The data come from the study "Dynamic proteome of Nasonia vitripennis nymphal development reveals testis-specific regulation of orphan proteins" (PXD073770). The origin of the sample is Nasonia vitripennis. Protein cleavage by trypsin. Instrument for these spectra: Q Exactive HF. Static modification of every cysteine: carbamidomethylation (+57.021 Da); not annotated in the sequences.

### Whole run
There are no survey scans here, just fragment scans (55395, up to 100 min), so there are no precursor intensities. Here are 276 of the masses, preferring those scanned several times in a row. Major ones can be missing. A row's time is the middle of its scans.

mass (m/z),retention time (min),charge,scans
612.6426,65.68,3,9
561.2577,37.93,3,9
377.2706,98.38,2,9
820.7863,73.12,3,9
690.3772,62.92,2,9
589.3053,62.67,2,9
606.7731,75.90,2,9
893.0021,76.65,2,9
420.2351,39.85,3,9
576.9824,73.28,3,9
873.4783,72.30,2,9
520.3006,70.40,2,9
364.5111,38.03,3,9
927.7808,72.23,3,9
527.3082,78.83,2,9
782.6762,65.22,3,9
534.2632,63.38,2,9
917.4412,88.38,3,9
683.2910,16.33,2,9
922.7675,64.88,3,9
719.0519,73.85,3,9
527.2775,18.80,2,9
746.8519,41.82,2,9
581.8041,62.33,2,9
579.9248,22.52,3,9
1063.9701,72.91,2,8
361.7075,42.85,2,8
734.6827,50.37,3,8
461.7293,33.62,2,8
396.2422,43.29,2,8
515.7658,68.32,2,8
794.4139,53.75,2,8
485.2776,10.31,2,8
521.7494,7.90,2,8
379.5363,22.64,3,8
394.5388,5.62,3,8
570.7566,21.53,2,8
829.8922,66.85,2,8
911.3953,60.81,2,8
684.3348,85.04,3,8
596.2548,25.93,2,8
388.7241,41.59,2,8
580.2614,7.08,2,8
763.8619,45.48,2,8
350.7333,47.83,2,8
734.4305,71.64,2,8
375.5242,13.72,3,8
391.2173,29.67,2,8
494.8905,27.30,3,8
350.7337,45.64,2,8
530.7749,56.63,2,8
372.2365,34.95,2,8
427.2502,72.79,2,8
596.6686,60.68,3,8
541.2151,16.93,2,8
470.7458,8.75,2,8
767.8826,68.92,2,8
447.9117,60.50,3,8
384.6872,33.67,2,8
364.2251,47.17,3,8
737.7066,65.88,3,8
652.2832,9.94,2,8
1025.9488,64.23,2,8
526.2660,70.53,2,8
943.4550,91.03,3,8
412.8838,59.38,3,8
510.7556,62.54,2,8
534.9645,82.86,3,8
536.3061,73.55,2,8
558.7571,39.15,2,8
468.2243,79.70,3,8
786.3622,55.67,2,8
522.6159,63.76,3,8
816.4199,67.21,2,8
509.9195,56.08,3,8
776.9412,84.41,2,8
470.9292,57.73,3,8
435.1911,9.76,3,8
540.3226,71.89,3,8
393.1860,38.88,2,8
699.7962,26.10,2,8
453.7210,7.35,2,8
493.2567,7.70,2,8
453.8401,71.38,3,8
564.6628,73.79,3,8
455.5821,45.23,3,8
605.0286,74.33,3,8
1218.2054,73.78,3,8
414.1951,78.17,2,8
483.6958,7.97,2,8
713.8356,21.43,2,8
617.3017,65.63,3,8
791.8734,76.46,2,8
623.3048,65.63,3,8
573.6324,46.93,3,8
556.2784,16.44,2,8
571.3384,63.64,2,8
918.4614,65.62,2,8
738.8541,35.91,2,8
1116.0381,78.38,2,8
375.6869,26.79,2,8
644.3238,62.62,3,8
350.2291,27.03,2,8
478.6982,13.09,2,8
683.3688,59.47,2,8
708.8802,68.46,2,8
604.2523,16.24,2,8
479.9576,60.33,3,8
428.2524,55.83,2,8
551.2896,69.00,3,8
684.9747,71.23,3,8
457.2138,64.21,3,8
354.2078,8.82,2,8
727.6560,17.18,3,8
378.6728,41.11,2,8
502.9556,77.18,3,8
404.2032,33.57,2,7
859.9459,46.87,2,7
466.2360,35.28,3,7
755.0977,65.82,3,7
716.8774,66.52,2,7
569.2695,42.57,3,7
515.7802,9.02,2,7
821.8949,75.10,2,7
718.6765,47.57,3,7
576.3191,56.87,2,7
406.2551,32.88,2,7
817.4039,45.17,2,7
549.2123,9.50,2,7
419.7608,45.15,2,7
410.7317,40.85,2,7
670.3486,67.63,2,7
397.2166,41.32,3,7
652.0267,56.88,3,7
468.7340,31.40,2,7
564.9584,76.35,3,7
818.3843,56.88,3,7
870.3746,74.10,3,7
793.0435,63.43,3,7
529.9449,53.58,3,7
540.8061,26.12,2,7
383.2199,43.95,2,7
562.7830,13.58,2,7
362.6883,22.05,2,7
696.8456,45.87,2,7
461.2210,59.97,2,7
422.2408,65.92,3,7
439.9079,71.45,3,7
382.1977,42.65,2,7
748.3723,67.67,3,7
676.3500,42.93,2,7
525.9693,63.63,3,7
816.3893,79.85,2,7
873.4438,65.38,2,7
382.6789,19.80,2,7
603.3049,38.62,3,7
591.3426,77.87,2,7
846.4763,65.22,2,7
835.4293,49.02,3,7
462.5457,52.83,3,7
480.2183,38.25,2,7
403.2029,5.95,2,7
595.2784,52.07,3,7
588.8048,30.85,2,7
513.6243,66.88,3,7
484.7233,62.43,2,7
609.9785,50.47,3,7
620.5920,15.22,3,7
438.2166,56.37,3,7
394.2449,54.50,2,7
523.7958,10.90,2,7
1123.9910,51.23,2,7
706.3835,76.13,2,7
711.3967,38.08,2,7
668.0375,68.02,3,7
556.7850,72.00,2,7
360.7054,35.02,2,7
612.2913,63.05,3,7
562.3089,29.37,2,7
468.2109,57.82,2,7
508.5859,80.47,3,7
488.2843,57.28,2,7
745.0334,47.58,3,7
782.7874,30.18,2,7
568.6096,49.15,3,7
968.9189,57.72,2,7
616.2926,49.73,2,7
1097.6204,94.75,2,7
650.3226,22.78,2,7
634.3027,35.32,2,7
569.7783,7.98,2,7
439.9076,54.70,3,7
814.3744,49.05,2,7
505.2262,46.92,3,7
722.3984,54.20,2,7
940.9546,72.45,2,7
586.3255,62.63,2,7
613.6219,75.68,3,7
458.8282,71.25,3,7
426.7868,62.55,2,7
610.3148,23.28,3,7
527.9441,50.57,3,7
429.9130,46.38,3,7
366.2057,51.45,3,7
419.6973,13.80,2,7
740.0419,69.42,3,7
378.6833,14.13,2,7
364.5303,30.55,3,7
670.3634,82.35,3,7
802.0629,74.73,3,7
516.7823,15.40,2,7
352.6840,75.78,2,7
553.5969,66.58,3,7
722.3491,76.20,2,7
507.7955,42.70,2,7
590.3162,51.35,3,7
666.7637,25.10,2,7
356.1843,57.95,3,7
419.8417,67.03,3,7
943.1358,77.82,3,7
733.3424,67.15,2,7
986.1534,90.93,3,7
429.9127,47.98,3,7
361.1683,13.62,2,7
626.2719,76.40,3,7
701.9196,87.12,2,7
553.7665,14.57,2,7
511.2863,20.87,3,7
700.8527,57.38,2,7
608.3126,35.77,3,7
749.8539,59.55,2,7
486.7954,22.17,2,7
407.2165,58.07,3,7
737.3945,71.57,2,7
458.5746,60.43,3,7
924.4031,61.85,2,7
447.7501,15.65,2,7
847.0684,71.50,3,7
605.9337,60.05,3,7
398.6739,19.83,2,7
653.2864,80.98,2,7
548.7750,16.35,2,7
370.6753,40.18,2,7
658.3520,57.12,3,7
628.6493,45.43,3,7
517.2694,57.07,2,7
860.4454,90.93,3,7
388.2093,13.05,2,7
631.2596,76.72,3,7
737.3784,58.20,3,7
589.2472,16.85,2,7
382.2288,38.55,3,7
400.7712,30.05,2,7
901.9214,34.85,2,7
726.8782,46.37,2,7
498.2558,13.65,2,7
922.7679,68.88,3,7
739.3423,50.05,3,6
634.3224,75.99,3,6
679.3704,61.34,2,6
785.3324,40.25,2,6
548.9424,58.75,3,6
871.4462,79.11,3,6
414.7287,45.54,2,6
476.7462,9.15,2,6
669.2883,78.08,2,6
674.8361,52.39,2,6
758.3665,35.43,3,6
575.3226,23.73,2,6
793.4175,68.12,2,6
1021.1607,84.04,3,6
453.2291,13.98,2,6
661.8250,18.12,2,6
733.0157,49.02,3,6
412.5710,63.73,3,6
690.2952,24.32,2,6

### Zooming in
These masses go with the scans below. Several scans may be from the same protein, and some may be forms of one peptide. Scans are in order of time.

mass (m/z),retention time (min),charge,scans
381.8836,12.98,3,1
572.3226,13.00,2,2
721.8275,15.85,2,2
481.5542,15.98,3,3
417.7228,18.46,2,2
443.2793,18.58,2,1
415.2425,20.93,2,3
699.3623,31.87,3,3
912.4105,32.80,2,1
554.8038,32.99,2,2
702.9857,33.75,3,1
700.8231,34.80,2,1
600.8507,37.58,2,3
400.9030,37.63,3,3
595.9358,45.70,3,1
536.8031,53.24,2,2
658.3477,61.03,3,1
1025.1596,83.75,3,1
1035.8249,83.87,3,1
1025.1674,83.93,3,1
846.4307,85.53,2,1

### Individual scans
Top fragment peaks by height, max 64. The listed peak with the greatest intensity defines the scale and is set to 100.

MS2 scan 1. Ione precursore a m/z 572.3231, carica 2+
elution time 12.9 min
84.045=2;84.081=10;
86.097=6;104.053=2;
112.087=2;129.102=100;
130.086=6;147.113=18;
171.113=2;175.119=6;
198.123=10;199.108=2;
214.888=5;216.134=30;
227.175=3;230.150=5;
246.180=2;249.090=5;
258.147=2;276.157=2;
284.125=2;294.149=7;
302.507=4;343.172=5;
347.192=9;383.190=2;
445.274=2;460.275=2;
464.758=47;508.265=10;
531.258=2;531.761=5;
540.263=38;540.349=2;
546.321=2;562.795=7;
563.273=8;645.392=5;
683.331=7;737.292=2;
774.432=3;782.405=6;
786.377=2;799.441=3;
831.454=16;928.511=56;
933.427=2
Possible sequences:
1) SKPGEVTQAVK, probability 0.99
From: NADP-dependent oxidoreductase domain-containing protein (A0A7M6UVA9)
Peak annotations: 147.113 = y1 | 246.180 = y2 | 445.274 = y4 | 546.321 = y5 | 645.392 = y6 | 774.432 = y7 | 831.454 = y8 | 928.511 = y9 | 464.758 = y9^2 | 216.134 = b2 | 129.102 = y1-H2O | 130.086 = y1-NH3 | 198.123 = b2-H2O | 199.108 = b2-NH3 | 171.113 = int(AV) | 284.125 = int(PGE) | 383.190 = int(PGEV) | 84.045 = imm. E-H2O | 84.081 = imm. K-NH3

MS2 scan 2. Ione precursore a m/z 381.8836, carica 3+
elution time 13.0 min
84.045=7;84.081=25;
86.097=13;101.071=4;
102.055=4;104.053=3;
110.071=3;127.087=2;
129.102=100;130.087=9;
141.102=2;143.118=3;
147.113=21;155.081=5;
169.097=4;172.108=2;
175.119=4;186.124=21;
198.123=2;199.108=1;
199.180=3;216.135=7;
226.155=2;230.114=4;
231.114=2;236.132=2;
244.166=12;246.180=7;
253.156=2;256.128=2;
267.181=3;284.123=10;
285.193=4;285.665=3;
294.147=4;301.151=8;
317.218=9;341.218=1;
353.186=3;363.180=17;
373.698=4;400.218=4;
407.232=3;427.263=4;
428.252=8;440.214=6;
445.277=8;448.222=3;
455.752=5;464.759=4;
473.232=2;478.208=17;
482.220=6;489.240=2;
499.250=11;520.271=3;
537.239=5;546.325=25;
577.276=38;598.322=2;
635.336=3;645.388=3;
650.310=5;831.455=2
Same neutral mass as scan 1, at another charge and at about the same time. Recurring here: that scan's b2, y1, y2, y4, y5, y6, y8 and y9^2.
Possible sequences:
1) SKPGEVTQAVK, probability 0.99
From: NADP-dependent oxidoreductase domain-containing protein (A0A7M6UVA9)
Peak annotations: 147.113 = y1 | 246.180 = y2 | 317.218 = y3 | 445.277 = y4 | 546.325 = y5 | 645.388 = y6 | 831.455 = y8 | 464.759 = y9^2 | 216.135 = b2 | 499.250 = b5 | 598.322 = b6 | 129.102 = y1-H2O | 130.087 = y1-NH3 | 427.263 = y4-H2O | 428.252 = y4-NH3 | 407.232 = y8-H2O^2 | 455.752 = y9-H2O^2 | 198.123 = b2-H2O | 199.108 = b2-NH3 | 353.186 = b4-NH3 | 482.220 = b5-NH3 | 285.193 = a3 | 284.123 = int(PGE) | 301.151 = int(TQA) | 84.045 = imm. E-H2O | 84.081 = imm. K-NH3 | 101.071 = imm. Q | 102.055 = imm. E
Likely interfering peptide: GKVDGMR (2+, m/z 381.70): 175.119 = y1 | 186.124 = b2 | 363.180 = y3 | 400.218 = b4 | 478.208 = y4 | 577.276 = y5

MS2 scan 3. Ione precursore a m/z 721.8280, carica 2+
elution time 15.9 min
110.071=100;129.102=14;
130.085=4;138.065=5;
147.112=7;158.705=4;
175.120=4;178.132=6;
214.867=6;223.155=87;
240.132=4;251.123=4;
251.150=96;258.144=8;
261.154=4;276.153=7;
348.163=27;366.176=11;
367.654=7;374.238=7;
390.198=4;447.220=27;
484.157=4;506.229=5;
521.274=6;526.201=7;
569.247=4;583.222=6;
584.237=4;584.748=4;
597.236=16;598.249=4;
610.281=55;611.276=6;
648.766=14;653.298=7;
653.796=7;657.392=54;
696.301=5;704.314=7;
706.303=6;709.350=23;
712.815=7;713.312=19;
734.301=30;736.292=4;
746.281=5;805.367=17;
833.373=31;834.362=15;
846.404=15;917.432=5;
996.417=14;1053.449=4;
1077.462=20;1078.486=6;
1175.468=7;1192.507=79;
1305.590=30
Possible sequences:
1) HLDCAHVYGNEK, probability 0.99
From: NADP-dependent oxidoreductase domain-containing protein (A0A7M6UVA9)
Peak annotations: 147.112 = y1 | 276.153 = y2 | 390.198 = y3 | 447.220 = y4 | 610.281 = y5 | 709.350 = y6 | 846.404 = y7 | 917.432 = y8 | 1077.462 = y9 | 1192.507 = y10 | 1305.590 = y11 | 653.298 = y11^2 | 251.150 = b2 | 366.176 = b3 | 526.201 = b4 | 597.236 = b5 | 734.301 = b6 | 367.654 = b6^2 | 833.373 = b7 | 996.417 = b8 | 1053.449 = b9 | 648.766 = b11^2 | 129.102 = y1-H2O | 130.085 = y1-NH3 | 258.144 = y2-H2O | 1175.468 = y10-NH3 | 348.163 = b3-H2O | 223.155 = a2 | 569.247 = a5 | 706.303 = a6 | 712.815 = parent-H2O^2 | 713.312 = parent-NH3^2 | 484.157 = int(DCAH) | 110.071 = imm. H | 653.796 = y11^2 isotope

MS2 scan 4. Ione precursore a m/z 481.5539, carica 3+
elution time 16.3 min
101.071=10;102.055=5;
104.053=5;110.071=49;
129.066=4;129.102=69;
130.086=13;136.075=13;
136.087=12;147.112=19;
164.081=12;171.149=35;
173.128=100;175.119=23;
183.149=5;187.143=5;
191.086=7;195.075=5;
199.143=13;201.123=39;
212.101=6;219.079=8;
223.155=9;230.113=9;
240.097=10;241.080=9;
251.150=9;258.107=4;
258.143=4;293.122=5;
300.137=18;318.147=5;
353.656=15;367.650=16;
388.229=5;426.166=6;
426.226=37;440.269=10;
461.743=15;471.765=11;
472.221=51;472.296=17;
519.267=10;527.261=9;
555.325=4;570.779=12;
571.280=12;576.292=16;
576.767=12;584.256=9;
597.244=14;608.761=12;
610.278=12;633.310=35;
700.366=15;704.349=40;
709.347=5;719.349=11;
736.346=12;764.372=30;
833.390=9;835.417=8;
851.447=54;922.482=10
Same neutral mass as scan 3, at another charge and at about the same time. Shared peaks include scan 3's b2, b5, b6^2, y1, y5 and y6.
Possible sequences:
1) HLDCAHVYGNEK, probability 0.99
From: NADP-dependent oxidoreductase domain-containing protein (A0A7M6UVA9)
Peak annotations: 147.112 = y1 | 610.278 = y5 | 709.347 = y6 | 251.150 = b2 | 597.244 = b5 | 367.650 = b6^2 | 584.256 = b10^2 | 129.102 = y1-H2O | 130.086 = y1-NH3 | 258.143 = y2-H2O | 223.155 = a2 | 102.055 = imm. E | 110.071 = imm. H | 136.075 = imm. Y

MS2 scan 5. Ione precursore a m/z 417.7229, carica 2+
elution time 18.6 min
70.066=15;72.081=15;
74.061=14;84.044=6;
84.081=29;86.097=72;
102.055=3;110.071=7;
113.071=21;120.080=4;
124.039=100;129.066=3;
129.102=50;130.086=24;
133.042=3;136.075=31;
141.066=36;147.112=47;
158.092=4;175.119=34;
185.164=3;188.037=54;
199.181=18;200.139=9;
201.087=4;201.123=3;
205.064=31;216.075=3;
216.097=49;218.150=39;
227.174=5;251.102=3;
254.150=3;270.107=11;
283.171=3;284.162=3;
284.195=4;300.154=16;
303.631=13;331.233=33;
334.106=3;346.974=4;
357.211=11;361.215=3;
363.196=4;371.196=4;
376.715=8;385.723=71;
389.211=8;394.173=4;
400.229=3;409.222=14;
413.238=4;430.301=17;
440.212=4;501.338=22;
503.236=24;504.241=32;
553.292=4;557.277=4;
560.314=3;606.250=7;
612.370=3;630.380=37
Possible sequences:
1) GM[Oxidation]EAVLAK, probability 0.99
From: NADP-dependent oxidoreductase domain-containing protein (A0A7M6UVA9)
Peak annotations: 147.112 = y1 | 218.150 = y2 | 331.233 = y3 | 430.301 = y4 | 501.338 = y5 | 630.380 = y6 | 389.211 = y7^2 | 205.064 = b2 | 334.106 = b3 | 129.102 = y1-H2O | 130.086 = y1-NH3 | 200.139 = y2-H2O | 201.123 = y2-NH3 | 612.370 = y6-H2O | 357.211 = y7-CH4SO^2 | 141.066 = b2-CH4SO | 270.107 = b3-CH4SO | 440.212 = b5-CH4SO | 553.292 = b6-CH4SO | 385.723 = parent-CH4SO^2 | 284.195 = int(AVL) | 300.154 = int(EAV) | 413.238 = int(EAVL) | 72.081 = imm. V | 84.044 = imm. E-H2O | 84.081 = imm. K-NH3 | 86.097 = imm. L/I | 102.055 = imm. E

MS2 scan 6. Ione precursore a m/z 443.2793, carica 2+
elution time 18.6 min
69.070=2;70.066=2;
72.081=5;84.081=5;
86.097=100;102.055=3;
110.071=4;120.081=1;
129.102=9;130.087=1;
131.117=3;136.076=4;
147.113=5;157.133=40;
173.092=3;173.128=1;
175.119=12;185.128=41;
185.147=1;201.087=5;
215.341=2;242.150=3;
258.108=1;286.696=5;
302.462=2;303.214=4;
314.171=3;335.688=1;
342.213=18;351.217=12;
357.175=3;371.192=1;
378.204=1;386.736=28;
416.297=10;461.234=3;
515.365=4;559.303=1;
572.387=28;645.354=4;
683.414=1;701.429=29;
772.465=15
Possible sequences:
1) IAEGVIKR, probability 0.99
From: NADP-dependent oxidoreductase domain-containing protein (A0A7M6UVA9)
Peak annotations: 175.119 = y1 | 303.214 = y2 | 416.297 = y3 | 515.365 = y4 | 572.387 = y5 | 286.696 = y5^2 | 701.429 = y6 | 351.217 = y6^2 | 772.465 = y7 | 386.736 = y7^2 | 185.128 = b2 | 314.171 = b3 | 371.192 = b4 | 683.414 = y6-H2O | 342.213 = y6-H2O^2 | 157.133 = a2 | 173.092 = int(AE-CO) | 201.087 = int(AE) | 258.108 = int(AEG) | 357.175 = int(AEGV) | 72.081 = imm. V | 84.081 = imm. K-NH3 | 86.097 = imm. L/I | 102.055 = imm. E

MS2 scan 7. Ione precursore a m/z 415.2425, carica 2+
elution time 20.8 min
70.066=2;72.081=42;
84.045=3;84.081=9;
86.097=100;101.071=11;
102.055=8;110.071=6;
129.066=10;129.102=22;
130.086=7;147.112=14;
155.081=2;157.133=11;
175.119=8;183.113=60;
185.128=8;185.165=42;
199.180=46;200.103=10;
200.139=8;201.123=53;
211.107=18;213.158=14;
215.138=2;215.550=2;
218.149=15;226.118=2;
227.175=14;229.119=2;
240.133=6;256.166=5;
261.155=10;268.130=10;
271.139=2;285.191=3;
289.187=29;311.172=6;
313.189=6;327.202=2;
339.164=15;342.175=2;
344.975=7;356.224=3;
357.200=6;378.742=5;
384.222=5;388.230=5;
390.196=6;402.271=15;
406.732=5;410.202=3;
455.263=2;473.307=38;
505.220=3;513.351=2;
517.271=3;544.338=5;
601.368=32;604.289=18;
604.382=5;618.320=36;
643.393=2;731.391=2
Possible sequences:
1) EVGAAIAAK, probability 0.99
From: NADP-dependent oxidoreductase domain-containing protein (A0A7M6UVA9)
Peak annotations: 147.112 = y1 | 218.149 = y2 | 289.187 = y3 | 402.271 = y4 | 473.307 = y5 | 544.338 = y6 | 601.368 = y7 | 229.119 = b2 | 129.102 = y1-H2O | 130.086 = y1-NH3 | 200.139 = y2-H2O | 211.107 = b2-H2O | 268.130 = b3-H2O | 339.164 = b4-H2O | 410.202 = b5-H2O | 102.055 = a1 | 201.123 = a2 | 406.732 = parent-NH3^2 | 101.071 = int(GA-CO) | 129.066 = int(GA) | 157.133 = int(AI-CO) | 185.128 = int(AI) | 200.103 = int(GAA) | 256.166 = int(AAI) | 313.189 = int(GAAI) | 327.202 = int(AAIA) | 72.081 = imm. V | 84.045 = imm. E-H2O | 84.081 = imm. K-NH3 | 86.097 = imm. L/I

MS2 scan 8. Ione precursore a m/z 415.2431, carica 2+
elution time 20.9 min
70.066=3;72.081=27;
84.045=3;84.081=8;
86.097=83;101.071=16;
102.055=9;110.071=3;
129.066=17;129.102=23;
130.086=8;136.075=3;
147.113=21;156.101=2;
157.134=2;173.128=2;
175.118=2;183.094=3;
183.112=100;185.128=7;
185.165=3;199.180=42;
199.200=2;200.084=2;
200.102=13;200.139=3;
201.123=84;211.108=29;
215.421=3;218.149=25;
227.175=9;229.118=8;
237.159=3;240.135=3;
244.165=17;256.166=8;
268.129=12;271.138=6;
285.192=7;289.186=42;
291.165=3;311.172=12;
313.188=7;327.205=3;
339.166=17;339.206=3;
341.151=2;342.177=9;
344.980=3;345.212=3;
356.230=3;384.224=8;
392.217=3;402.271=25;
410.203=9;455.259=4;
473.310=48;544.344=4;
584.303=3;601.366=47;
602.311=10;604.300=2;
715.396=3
Same precursor as scan 7 and at about the same time. Recurring here: that scan's b2, y1, y2, y3, y4, y5, y6 and y7.
Possible sequences:
1) EVGAAIAAK, probability 0.99
From: NADP-dependent oxidoreductase domain-containing protein (A0A7M6UVA9)
Peak annotations: 147.113 = y1 | 218.149 = y2 | 289.186 = y3 | 402.271 = y4 | 473.310 = y5 | 237.159 = y5^2 | 544.344 = y6 | 601.366 = y7 | 229.118 = b2 | 129.102 = y1-H2O | 130.086 = y1-NH3 | 200.139 = y2-H2O | 211.108 = b2-H2O | 268.129 = b3-H2O | 339.166 = b4-H2O | 410.203 = b5-H2O | 102.055 = a1 | 201.123 = a2 | 101.071 = int(GA-CO) | 129.066 = int(GA) | 157.134 = int(AI-CO) | 185.128 = int(AI) | 200.102 = int(GAA) | 256.166 = int(AAI) | 313.188 = int(GAAI) | 327.205 = int(AAIA) | 72.081 = imm. V | 84.045 = imm. E-H2O | 84.081 = imm. K-NH3 | 86.097 = imm. L/I

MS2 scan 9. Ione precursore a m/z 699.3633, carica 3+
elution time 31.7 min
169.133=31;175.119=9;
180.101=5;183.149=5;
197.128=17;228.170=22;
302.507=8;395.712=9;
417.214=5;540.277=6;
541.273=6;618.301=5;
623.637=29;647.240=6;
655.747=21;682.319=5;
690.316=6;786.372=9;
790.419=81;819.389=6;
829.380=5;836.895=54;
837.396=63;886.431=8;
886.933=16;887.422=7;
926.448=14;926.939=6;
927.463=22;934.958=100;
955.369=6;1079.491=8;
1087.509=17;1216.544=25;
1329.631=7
Possible sequences:
1) VKPVTNQIECHPYLNQR, probability 0.99
From: NADP-dependent oxidoreductase domain-containing protein (A0A7M6UVA9)
Peak annotations: 175.119 = y1 | 417.214 = y3 | 790.419 = y6 | 395.712 = y6^2 | 1087.509 = y8 | 1216.544 = y9 | 1329.631 = y10 | 786.372 = y12^2 | 836.895 = y13^2 | 886.431 = y14^2 | 934.958 = y15^2 | 623.637 = y15^3 | 228.170 = b2 | 926.448 = y15-NH3^2 | 169.133 = int(PV-CO) | 197.128 = int(PV) | 540.277 = int(PVTNQ) | 837.396 = y13^2 isotope | 886.933 = y14^2 isotope

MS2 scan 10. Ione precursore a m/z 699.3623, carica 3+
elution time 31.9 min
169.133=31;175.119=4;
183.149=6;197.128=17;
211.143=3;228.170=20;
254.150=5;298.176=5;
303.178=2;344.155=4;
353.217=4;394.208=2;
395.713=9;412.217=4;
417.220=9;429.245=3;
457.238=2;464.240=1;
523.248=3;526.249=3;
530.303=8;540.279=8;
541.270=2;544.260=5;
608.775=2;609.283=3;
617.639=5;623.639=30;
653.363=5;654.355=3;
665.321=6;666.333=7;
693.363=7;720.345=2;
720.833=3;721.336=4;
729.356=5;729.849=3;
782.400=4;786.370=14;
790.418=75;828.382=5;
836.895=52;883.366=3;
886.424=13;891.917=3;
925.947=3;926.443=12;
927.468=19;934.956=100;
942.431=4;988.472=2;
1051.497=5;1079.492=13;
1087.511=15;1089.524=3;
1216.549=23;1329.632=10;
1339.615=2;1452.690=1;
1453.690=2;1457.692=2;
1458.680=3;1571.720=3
Same precursor as scan 9 and at about the same time. The peaks in common include scan 9's y8, y9, y10, y12^2, y13^2, y14^2, y15^2 and y15^3.
Possible sequences:
1) VKPVTNQIECHPYLNQR, probability 0.99
From: NADP-dependent oxidoreductase domain-containing protein (A0A7M6UVA9)
Peak annotations: 175.119 = y1 | 303.178 = y2 | 417.220 = y3 | 530.303 = y4 | 693.363 = y5 | 790.418 = y6 | 395.713 = y6^2 | 927.468 = y7 | 464.240 = y7^2 | 1087.511 = y8 | 544.260 = y8^2 | 1216.549 = y9 | 608.775 = y9^2 | 1329.632 = y10 | 665.321 = y10^2 | 1457.692 = y11 | 729.356 = y11^2 | 1571.720 = y12 | 786.370 = y12^2 | 836.895 = y13^2 | 886.424 = y14^2 | 934.956 = y15^2 | 623.639 = y15^3 | 666.333 = y16^3 | 228.170 = b2 | 720.345 = y11-H2O^2 | 720.833 = y11-NH3^2 | 828.382 = y13-NH3^2 | 925.947 = y15-H2O^2 | 926.443 = y15-NH3^2 | 211.143 = b2-NH3 | 169.133 = int(PV-CO) | 197.128 = int(PV) | 298.176 = int(PVT) | 344.155 = int(TNQ) | 412.217 = int(PVTN) | 457.238 = int(TNQI) | 540.279 = int(PVTNQ) | 653.363 = int(PVTNQI) | 721.336 = y11-NH3^2 isotope

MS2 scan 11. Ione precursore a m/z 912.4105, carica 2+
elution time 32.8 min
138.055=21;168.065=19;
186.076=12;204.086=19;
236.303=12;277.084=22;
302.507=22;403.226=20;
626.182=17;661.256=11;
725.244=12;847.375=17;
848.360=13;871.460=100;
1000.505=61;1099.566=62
Possible sequences:
1) M[Oxidation]ESM[Oxidation]DVVEPANSVAANK, probability 0.90
From: type I protein arginine methyltransferase (A0A7M7M1N1)
Peak annotations: 403.226 = y4 | 871.460 = y9 | 1000.505 = y10 | 1099.566 = y11 | 277.084 = b2 | 626.182 = b5 | 725.244 = b6

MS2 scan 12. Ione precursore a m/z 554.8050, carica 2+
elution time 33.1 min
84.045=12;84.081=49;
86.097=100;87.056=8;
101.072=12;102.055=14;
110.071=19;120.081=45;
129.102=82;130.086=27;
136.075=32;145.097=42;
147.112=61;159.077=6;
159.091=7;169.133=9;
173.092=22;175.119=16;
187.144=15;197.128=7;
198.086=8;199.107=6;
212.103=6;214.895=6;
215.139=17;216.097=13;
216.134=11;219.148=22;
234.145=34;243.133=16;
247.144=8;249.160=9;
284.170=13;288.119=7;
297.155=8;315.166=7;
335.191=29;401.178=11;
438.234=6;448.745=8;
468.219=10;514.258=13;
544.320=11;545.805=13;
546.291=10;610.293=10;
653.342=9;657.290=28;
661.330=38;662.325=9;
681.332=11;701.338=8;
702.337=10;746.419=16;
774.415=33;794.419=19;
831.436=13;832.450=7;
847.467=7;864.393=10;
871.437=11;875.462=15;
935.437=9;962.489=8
Possible sequences:
1) REDLFITSK, probability 0.50
2) REDIFITSK, probability 0.50
These differ only by I and L, which have the same mass.
From: NADP-dependent oxidoreductase domain-containing protein (A0A7M6UVA9)
Peak annotations for the first candidate: 147.112 = y1 | 234.145 = y2 | 335.191 = y3 | 401.178 = b3 | 514.258 = b4 | 661.330 = b5 | 774.415 = b6 | 875.462 = b7 | 438.234 = b7^2 | 962.489 = b8 | 129.102 = y1-H2O | 130.086 = y1-NH3 | 216.134 = y2-H2O | 746.419 = a6 | 847.467 = a7 | 546.291 = parent-NH3^2 | 84.045 = imm. E-H2O | 84.081 = imm. K-NH3 | 86.097 = imm. L/I | 102.055 = imm. E | 120.081 = imm. F
Likely interfering peptide: NTVLATGGYGR (2+, m/z 554.79): 175.119 = y1 | 216.097 = b2 | 315.166 = b3 | 610.293 = y6 | 681.332 = y7 | 794.419 = y8

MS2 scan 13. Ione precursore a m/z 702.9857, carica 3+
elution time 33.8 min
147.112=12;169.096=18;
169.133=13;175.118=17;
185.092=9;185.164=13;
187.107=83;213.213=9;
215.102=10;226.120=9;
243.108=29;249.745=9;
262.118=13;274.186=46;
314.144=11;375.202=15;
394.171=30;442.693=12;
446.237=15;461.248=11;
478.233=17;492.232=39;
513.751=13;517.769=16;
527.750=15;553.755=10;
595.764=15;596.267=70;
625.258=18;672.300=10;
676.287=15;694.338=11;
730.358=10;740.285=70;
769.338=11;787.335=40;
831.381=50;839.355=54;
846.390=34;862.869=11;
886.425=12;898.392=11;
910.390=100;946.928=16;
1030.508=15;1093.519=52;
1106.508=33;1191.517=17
Possible sequences:
1) DVPATNCKDPVAVDDM[Oxidation]TSR, probability 0.99
From: type I protein arginine methyltransferase (A0A7M7M1N1)
Peak annotations: 175.118 = y1 | 625.258 = y5 | 740.285 = y6 | 839.355 = y7 | 910.390 = y8 | 1106.508 = y10 | 553.755 = y10^2 | 862.869 = y15^2 | 898.392 = y16^2 | 946.928 = y17^2 | 215.102 = b2 | 446.237 = y4-CH4SO | 676.287 = y6-CH4SO | 846.390 = y8-CH4SO | 187.107 = a2 | 169.096 = int(PA)

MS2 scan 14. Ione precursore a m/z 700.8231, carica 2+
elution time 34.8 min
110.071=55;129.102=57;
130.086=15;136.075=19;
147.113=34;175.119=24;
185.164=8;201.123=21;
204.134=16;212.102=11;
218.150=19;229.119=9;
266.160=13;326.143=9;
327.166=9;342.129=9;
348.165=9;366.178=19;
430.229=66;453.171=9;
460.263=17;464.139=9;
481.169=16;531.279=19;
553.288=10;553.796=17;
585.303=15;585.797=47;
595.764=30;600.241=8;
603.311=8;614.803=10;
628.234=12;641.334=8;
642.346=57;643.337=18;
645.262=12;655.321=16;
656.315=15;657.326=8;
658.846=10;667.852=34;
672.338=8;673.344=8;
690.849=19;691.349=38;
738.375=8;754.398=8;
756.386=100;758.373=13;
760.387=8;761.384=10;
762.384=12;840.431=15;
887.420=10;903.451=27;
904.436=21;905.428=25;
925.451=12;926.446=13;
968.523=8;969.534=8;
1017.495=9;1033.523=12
Possible sequences:
1) DGPNNFPQTPEGK, probability 0.99
From: NADP-dependent oxidoreductase domain-containing protein (A0A7M6UVA9)
Peak annotations: 147.113 = y1 | 204.134 = y2 | 430.229 = y4 | 531.279 = y5 | 756.386 = y7 | 903.451 = y8 | 1017.495 = y9 | 614.803 = y11^2 | 645.262 = b6 | 129.102 = y1-H2O | 130.086 = y1-NH3 | 738.375 = y7-H2O | 481.169 = b5-NH3 | 628.234 = b6-NH3 | 326.143 = int(PNN) | 327.166 = int(PQT)

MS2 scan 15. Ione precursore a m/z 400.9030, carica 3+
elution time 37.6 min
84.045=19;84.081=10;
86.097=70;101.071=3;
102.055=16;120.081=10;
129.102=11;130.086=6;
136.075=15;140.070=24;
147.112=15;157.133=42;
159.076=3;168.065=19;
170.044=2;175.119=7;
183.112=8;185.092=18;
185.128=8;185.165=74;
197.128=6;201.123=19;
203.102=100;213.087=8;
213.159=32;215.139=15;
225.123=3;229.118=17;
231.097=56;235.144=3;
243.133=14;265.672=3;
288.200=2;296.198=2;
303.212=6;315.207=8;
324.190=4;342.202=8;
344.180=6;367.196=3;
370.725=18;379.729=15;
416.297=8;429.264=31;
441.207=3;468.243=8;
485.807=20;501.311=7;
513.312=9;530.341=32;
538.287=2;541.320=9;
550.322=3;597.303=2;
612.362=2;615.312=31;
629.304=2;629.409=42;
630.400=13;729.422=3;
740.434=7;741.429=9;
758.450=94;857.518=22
Possible sequences:
1) TELVEVNLRK, probability 0.99
From: NADP-dependent oxidoreductase domain-containing protein (A0A7M6UVA9)
Peak annotations: 147.112 = y1 | 303.212 = y2 | 416.297 = y3 | 530.341 = y4 | 265.672 = y4^2 | 629.409 = y5 | 315.207 = y5^2 | 758.450 = y6 | 379.729 = y6^2 | 857.518 = y7 | 429.264 = y7^2 | 485.807 = y8^2 | 550.322 = y9^2 | 231.097 = b2 | 344.180 = b3 | 129.102 = y1-H2O | 130.086 = y1-NH3 | 513.312 = y4-NH3 | 740.434 = y6-H2O | 741.429 = y6-NH3 | 370.725 = y6-H2O^2 | 541.320 = y9-H2O^2 | 213.087 = b2-H2O | 203.102 = a2 | 185.165 = int(LV-CO) | 201.123 = int(VE-CO) | 213.159 = int(LV) | 215.139 = int(EL-CO) | 225.123 = int(EL-H2O) | 229.118 = int(VE) | 243.133 = int(EL) | 324.190 = int(ELV-H2O) | 342.202 = int(ELV) | 84.045 = imm. E-H2O | 84.081 = imm. K-NH3 | 86.097 = imm. L/I | 102.055 = imm. E

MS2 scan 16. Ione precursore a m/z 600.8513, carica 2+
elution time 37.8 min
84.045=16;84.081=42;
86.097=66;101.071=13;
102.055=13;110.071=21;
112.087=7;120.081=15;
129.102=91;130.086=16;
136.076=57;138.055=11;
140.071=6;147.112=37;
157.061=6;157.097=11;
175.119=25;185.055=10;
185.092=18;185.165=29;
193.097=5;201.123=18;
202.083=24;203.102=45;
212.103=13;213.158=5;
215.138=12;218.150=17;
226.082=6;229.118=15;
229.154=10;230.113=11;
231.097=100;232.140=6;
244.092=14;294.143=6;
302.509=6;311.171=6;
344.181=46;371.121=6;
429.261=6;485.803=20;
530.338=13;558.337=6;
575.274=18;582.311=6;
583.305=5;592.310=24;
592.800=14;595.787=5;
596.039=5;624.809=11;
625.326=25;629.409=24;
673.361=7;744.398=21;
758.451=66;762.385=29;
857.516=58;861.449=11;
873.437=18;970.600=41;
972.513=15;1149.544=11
Same neutral mass as scan 15, at another charge and at about the same time. The peaks in common include scan 15's b3, y1, y4, y5, y6, y7, y7^2 and y8^2.
Possible sequences:
1) TELVEVNLRK, probability 0.99
From: NADP-dependent oxidoreductase domain-containing protein (A0A7M6UVA9)
Peak annotations: 147.112 = y1 | 530.338 = y4 | 629.409 = y5 | 758.451 = y6 | 857.516 = y7 | 429.261 = y7^2 | 970.600 = y8 | 485.803 = y8^2 | 231.097 = b2 | 344.181 = b3 | 129.102 = y1-H2O | 130.086 = y1-NH3 | 203.102 = a2 | 185.165 = int(LV-CO) | 201.123 = int(VE-CO) | 213.158 = int(LV) | 229.118 = int(VE) | 84.045 = imm. E-H2O | 84.081 = imm. K-NH3 | 86.097 = imm. L/I | 102.055 = imm. E | 112.087 = imm. R-NH3
Likely interfering peptide: SNEGYVGCAVHSTVYR (3+, m/z 600.28): 175.119 = y1 | 202.083 = b2 | 625.326 = y5 | 762.385 = y6 | 861.449 = y7 | 1149.544 = y10

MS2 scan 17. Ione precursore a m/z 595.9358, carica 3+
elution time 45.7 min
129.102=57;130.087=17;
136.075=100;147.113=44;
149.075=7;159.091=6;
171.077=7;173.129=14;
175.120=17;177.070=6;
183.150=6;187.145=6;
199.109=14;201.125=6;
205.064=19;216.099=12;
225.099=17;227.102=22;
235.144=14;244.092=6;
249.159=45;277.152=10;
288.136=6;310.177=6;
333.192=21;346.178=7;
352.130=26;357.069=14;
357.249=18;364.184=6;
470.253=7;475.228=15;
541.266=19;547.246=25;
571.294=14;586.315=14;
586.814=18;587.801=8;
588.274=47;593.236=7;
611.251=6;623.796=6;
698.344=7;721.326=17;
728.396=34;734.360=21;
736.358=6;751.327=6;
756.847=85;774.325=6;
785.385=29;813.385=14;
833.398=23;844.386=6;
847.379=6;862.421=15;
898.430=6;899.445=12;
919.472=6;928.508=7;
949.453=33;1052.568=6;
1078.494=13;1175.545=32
Possible sequences:
1) M[Oxidation]GFSTAPESQYTHWK, probability 0.99
From: type I protein arginine methyltransferase (A0A7M7M1N1)
Peak annotations: 147.113 = y1 | 333.192 = y2 | 470.253 = y3 | 571.294 = y4 | 734.360 = y5 | 862.421 = y6 | 949.453 = y7 | 475.228 = y7^2 | 1078.494 = y8 | 1175.545 = y9 | 588.274 = y9^2 | 623.796 = y10^2 | 205.064 = b2 | 352.130 = b3 | 611.251 = b6 | 129.102 = y1-H2O | 130.087 = y1-NH3 | 288.136 = b3-CH4SO | 547.246 = b6-CH4SO | 593.236 = b6-H2O | 177.070 = a2 | 199.109 = int(PE-CO) | 216.099 = int(SQ) | 227.102 = int(PE) | 136.075 = imm. Y | 159.091 = imm. W

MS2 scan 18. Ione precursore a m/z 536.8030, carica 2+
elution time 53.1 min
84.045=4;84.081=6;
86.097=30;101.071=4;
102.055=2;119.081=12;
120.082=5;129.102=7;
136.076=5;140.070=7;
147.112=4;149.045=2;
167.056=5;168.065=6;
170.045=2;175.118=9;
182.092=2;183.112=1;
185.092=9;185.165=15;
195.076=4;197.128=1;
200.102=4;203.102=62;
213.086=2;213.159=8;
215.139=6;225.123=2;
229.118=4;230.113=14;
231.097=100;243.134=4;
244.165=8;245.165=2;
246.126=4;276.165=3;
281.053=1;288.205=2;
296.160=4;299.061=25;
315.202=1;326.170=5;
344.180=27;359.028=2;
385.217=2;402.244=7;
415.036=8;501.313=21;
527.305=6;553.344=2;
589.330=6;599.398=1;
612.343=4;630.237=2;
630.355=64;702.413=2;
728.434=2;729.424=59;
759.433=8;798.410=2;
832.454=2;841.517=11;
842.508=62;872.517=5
Relative to scan 15, this peptide measures about 128.10 Da lighter. The peaks in common include scan 15's b2 and b3. Moved by the same mass: scan 15's y2 to 175.118 (y1 here), y3 to 288.205 (y2 here), y4 to 402.244 (y3 here), y5 to 501.313 (y4 here), y6 to 630.355 (y5 here).
Possible sequences:
1) TELVEVNLR, probability 0.99
From: NADP-dependent oxidoreductase domain-containing protein (A0A7M6UVA9)
Peak annotations: 175.118 = y1 | 288.205 = y2 | 402.244 = y3 | 501.313 = y4 | 630.355 = y5 | 729.424 = y6 | 842.508 = y7 | 231.097 = b2 | 344.180 = b3 | 385.217 = y3-NH3 | 612.343 = y5-H2O | 213.086 = b2-H2O | 326.170 = b3-H2O | 203.102 = a2 | 185.165 = int(LV-CO) | 213.159 = int(LV) | 215.139 = int(EL-CO) | 225.123 = int(EL-H2O) | 229.118 = int(VE) | 243.134 = int(EL) | 84.045 = imm. E-H2O | 86.097 = imm. L/I | 102.055 = imm. E
Likely interfering peptide: QALGLALETR (2+, m/z 536.31): 200.102 = b2 | 276.165 = y2 | 589.330 = y5 | 702.413 = y6 | 759.433 = y7 | 872.517 = y8

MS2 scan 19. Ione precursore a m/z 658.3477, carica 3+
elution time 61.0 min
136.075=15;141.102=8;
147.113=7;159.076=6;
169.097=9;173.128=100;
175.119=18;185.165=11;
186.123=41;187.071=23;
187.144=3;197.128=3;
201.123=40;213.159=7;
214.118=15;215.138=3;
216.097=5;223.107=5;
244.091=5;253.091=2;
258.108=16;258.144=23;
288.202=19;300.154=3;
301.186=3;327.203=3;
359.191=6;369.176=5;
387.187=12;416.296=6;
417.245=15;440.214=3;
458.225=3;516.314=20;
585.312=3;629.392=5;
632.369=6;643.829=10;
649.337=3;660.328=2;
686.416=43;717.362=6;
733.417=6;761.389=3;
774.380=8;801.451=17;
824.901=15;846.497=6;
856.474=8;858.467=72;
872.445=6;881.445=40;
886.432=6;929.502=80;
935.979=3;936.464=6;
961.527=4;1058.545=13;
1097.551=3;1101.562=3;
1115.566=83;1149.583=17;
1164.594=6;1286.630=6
Possible sequences: none found
Part of the spectrum fits: SLGEAGDGLVELR (2+, m/z 658.35): 175.119 = y1 | 201.123 = b2 | 258.144 = b3 | 288.202 = y2 | 387.187 = b4 | 417.245 = y3 | 458.225 = b5 | 516.314 = y4 | 686.416 = y6 | 801.451 = y7 | 858.467 = y8 | 929.502 = y9 | 1058.545 = y10 | 1115.566 = y11

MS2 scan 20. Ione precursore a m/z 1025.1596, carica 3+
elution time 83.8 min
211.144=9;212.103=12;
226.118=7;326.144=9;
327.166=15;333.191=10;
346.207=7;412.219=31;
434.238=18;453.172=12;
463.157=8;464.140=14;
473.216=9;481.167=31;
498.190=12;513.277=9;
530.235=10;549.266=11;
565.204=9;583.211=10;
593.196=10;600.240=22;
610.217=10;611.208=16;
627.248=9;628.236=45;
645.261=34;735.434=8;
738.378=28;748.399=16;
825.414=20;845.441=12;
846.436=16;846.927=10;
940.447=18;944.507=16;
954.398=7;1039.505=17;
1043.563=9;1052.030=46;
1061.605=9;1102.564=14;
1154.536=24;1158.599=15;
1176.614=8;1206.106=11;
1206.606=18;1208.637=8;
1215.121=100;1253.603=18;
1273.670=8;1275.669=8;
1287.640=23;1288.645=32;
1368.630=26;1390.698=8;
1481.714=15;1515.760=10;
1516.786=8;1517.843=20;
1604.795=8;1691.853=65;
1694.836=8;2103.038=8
Possible sequences:
1) DGPNNFPQTPEGKPLLDVDVDYLDTWK, probability 0.90
From: NADP-dependent oxidoreductase domain-containing protein (A0A7M6UVA9)
Peak annotations: 333.191 = y2 | 434.238 = y3 | 549.266 = y4 | 825.414 = y6 | 940.447 = y7 | 1039.505 = y8 | 1154.536 = y9 | 1253.603 = y10 | 1368.630 = y11 | 1481.714 = y12 | 1691.853 = y14 | 846.436 = y14^2 | 2103.038 = y18 | 1052.030 = y18^2 | 1102.564 = y19^2 | 1215.121 = y21^2 | 1288.645 = y22^2 | 498.190 = b5 | 645.261 = b6 | 1206.106 = y21-H2O^2 | 1206.606 = y21-NH3^2 | 481.167 = b5-NH3 | 627.248 = b6-H2O | 628.236 = b6-NH3 | 954.398 = b9-NH3 | 211.144 = int(PL) | 212.103 = int(PN) | 226.118 = int(PQ) | 326.144 = int(PNN) | 327.166 = int(PQT) | 412.219 = int(PEGK) | 473.216 = int(PNNF)

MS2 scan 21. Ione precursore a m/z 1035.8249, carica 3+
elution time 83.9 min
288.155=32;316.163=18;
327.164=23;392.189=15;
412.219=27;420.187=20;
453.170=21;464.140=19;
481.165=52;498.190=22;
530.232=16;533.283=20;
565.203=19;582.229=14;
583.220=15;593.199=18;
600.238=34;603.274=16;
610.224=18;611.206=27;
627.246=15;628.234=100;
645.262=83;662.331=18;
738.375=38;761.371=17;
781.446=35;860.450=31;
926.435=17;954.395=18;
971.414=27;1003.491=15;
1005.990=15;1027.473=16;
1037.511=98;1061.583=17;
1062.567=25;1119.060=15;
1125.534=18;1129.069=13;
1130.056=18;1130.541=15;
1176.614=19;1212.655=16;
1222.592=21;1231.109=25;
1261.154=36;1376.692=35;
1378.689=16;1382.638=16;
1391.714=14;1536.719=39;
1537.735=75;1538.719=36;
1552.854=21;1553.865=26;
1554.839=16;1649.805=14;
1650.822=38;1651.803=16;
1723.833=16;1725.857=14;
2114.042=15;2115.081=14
Possible sequences: no peptide assigned

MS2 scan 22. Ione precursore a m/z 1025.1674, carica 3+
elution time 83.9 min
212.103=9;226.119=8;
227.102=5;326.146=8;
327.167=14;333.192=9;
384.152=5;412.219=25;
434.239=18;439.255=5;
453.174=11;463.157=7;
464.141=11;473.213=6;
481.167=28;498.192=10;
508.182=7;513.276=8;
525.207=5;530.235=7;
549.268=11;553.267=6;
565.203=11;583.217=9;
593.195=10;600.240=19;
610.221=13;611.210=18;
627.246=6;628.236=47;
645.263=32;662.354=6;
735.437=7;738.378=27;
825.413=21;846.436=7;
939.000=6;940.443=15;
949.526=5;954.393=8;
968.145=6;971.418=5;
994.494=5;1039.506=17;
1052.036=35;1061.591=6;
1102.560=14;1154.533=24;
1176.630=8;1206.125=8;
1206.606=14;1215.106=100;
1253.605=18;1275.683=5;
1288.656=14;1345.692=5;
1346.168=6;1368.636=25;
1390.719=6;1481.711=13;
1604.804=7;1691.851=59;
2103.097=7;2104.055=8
The same precursor as scan 20 and at about the same time. Recurring here: scan 20's y11, y12, y14, y14^2, y18^2, y19^2, y21^2 and y22^2.
Possible sequences:
1) DGPNNFPQTPEGKPLLDVDVDYLDTWK, probability 0.99
From: NADP-dependent oxidoreductase domain-containing protein (A0A7M6UVA9)
Peak annotations: 333.192 = y2 | 434.239 = y3 | 549.268 = y4 | 662.354 = y5 | 825.413 = y6 | 940.443 = y7 | 1039.506 = y8 | 1154.533 = y9 | 1253.605 = y10 | 1368.636 = y11 | 1481.711 = y12 | 1691.851 = y14 | 846.436 = y14^2 | 939.000 = y16^2 | 2103.097 = y18 | 1052.036 = y18^2 | 1102.560 = y19^2 | 1215.106 = y21^2 | 1288.656 = y22^2 | 1345.692 = y23^2 | 384.152 = b4 | 498.192 = b5 | 645.263 = b6 | 971.418 = b9 | 994.494 = y17-H2O^2 | 1206.125 = y21-H2O^2 | 1206.606 = y21-NH3^2 | 481.167 = b5-NH3 | 627.246 = b6-H2O | 628.236 = b6-NH3 | 954.393 = b9-NH3 | 212.103 = int(PN) | 226.119 = int(PQ) | 227.102 = int(PE) | 326.146 = int(PNN) | 327.167 = int(PQT) | 412.219 = int(PEGK) | 439.255 = int(PLLD) | 473.213 = int(PNNF)

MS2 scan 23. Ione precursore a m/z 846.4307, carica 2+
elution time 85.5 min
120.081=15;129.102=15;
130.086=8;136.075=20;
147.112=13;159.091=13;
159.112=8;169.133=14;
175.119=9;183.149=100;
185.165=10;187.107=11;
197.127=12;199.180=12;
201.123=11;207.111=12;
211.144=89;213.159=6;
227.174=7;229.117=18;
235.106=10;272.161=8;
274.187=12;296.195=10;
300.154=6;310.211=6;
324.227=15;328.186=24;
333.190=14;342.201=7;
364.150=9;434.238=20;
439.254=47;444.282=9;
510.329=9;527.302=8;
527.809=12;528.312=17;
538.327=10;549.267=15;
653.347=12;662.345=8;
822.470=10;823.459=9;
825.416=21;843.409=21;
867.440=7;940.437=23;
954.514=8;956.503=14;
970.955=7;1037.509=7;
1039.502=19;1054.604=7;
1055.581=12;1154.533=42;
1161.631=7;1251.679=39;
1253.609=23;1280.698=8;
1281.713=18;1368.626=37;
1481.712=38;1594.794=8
Relative to scan 20, the neutral mass is about 1381.61 Da lighter. Shared peaks include that scan's y4, y6, y7, y8, y9, y10, y11 and y12.
Possible sequences:
1) PLLDVDVDYLDTWK, probability 0.99
From: NADP-dependent oxidoreductase domain-containing protein (A0A7M6UVA9)
Peak annotations: 147.112 = y1 | 333.190 = y2 | 434.238 = y3 | 549.267 = y4 | 662.345 = y5 | 825.416 = y6 | 940.437 = y7 | 1039.502 = y8 | 1154.533 = y9 | 1253.609 = y10 | 1368.626 = y11 | 1481.712 = y12 | 1594.794 = y13 | 211.144 = b2 | 324.227 = b3 | 439.254 = b4 | 538.327 = b5 | 653.347 = b6 | 867.440 = b8 | 129.102 = y1-H2O | 130.086 = y1-NH3 | 183.149 = a2 | 510.329 = a5 | 199.180 = int(LL-CO) | 201.123 = int(LD-CO) | 227.174 = int(LL) | 229.117 = int(LD) | 328.186 = int(LDV) | 342.201 = int(LLD) | 136.075 = imm. Y | 159.091 = imm. W

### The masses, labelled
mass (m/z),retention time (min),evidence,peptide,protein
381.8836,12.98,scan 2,SKPGEVTQAVK,NADP-dependent oxidoreductase domain-containing protein (A0A7M6UVA9)
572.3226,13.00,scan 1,SKPGEVTQAVK,NADP-dependent oxidoreductase domain-containing protein (A0A7M6UVA9)
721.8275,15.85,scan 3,HLDCAHVYGNEK,NADP-dependent oxidoreductase domain-containing protein (A0A7M6UVA9)
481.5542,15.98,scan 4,HLDCAHVYGNEK,NADP-dependent oxidoreductase domain-containing protein (A0A7M6UVA9)
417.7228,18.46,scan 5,GM[Oxidation]EAVLAK,NADP-dependent oxidoreductase domain-containing protein (A0A7M6UVA9)
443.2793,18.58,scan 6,IAEGVIKR,NADP-dependent oxidoreductase domain-containing protein (A0A7M6UVA9)
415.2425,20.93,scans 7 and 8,EVGAAIAAK,NADP-dependent oxidoreductase domain-containing protein (A0A7M6UVA9)
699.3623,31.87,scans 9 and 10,VKPVTNQIECHPYLNQR,NADP-dependent oxidoreductase domain-containing protein (A0A7M6UVA9)
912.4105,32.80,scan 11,M[Oxidation]ESM[Oxidation]DVVEPANSVAANK,type I protein arginine methyltransferase (A0A7M7M1N1)
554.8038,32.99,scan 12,REDLFITSK (I or L uncertain),NADP-dependent oxidoreductase domain-containing protein (A0A7M6UVA9)
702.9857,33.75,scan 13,DVPATNCKDPVAVDDM[Oxidation]TSR,type I protein arginine methyltransferase (A0A7M7M1N1)
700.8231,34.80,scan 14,DGPNNFPQTPEGK,NADP-dependent oxidoreductase domain-containing protein (A0A7M6UVA9)
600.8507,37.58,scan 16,TELVEVNLRK,NADP-dependent oxidoreductase domain-containing protein (A0A7M6UVA9)
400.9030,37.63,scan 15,TELVEVNLRK,NADP-dependent oxidoreductase domain-containing protein (A0A7M6UVA9)
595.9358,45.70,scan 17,M[Oxidation]GFSTAPESQYTHWK,type I protein arginine methyltransferase (A0A7M7M1N1)
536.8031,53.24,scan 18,TELVEVNLR,NADP-dependent oxidoreductase domain-containing protein (A0A7M6UVA9)
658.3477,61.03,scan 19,unlabelled,-
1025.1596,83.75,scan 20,DGPNNFPQTPEGKPLLDVDVDYLDTWK,NADP-dependent oxidoreductase domain-containing protein (A0A7M6UVA9)
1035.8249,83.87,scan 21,unlabelled,-
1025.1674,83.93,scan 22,DGPNNFPQTPEGKPLLDVDVDYLDTWK,NADP-dependent oxidoreductase domain-containing protein (A0A7M6UVA9)
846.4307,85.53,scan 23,PLLDVDVDYLDTWK,NADP-dependent oxidoreductase domain-containing protein (A0A7M6UVA9)

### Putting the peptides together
- Scans 1, 2, 3, 4, 5, 6, 7, 8, 9, 10, 12, 14, 15, 16, 18, 20, 22 and 23: 12 peptides of NADP-dependent oxidoreductase domain-containing protein (A0A7M6UVA9). These scans cover residues 26-36, 45-81, 89-98, 121-155 and 180-196 of its 318 residues.
- Scans 11, 13 and 17: 3 peptides of type I protein arginine methyltransferase (A0A7M7M1N1). These scans cover residues 26-61 and 312-326 of its 384 residues.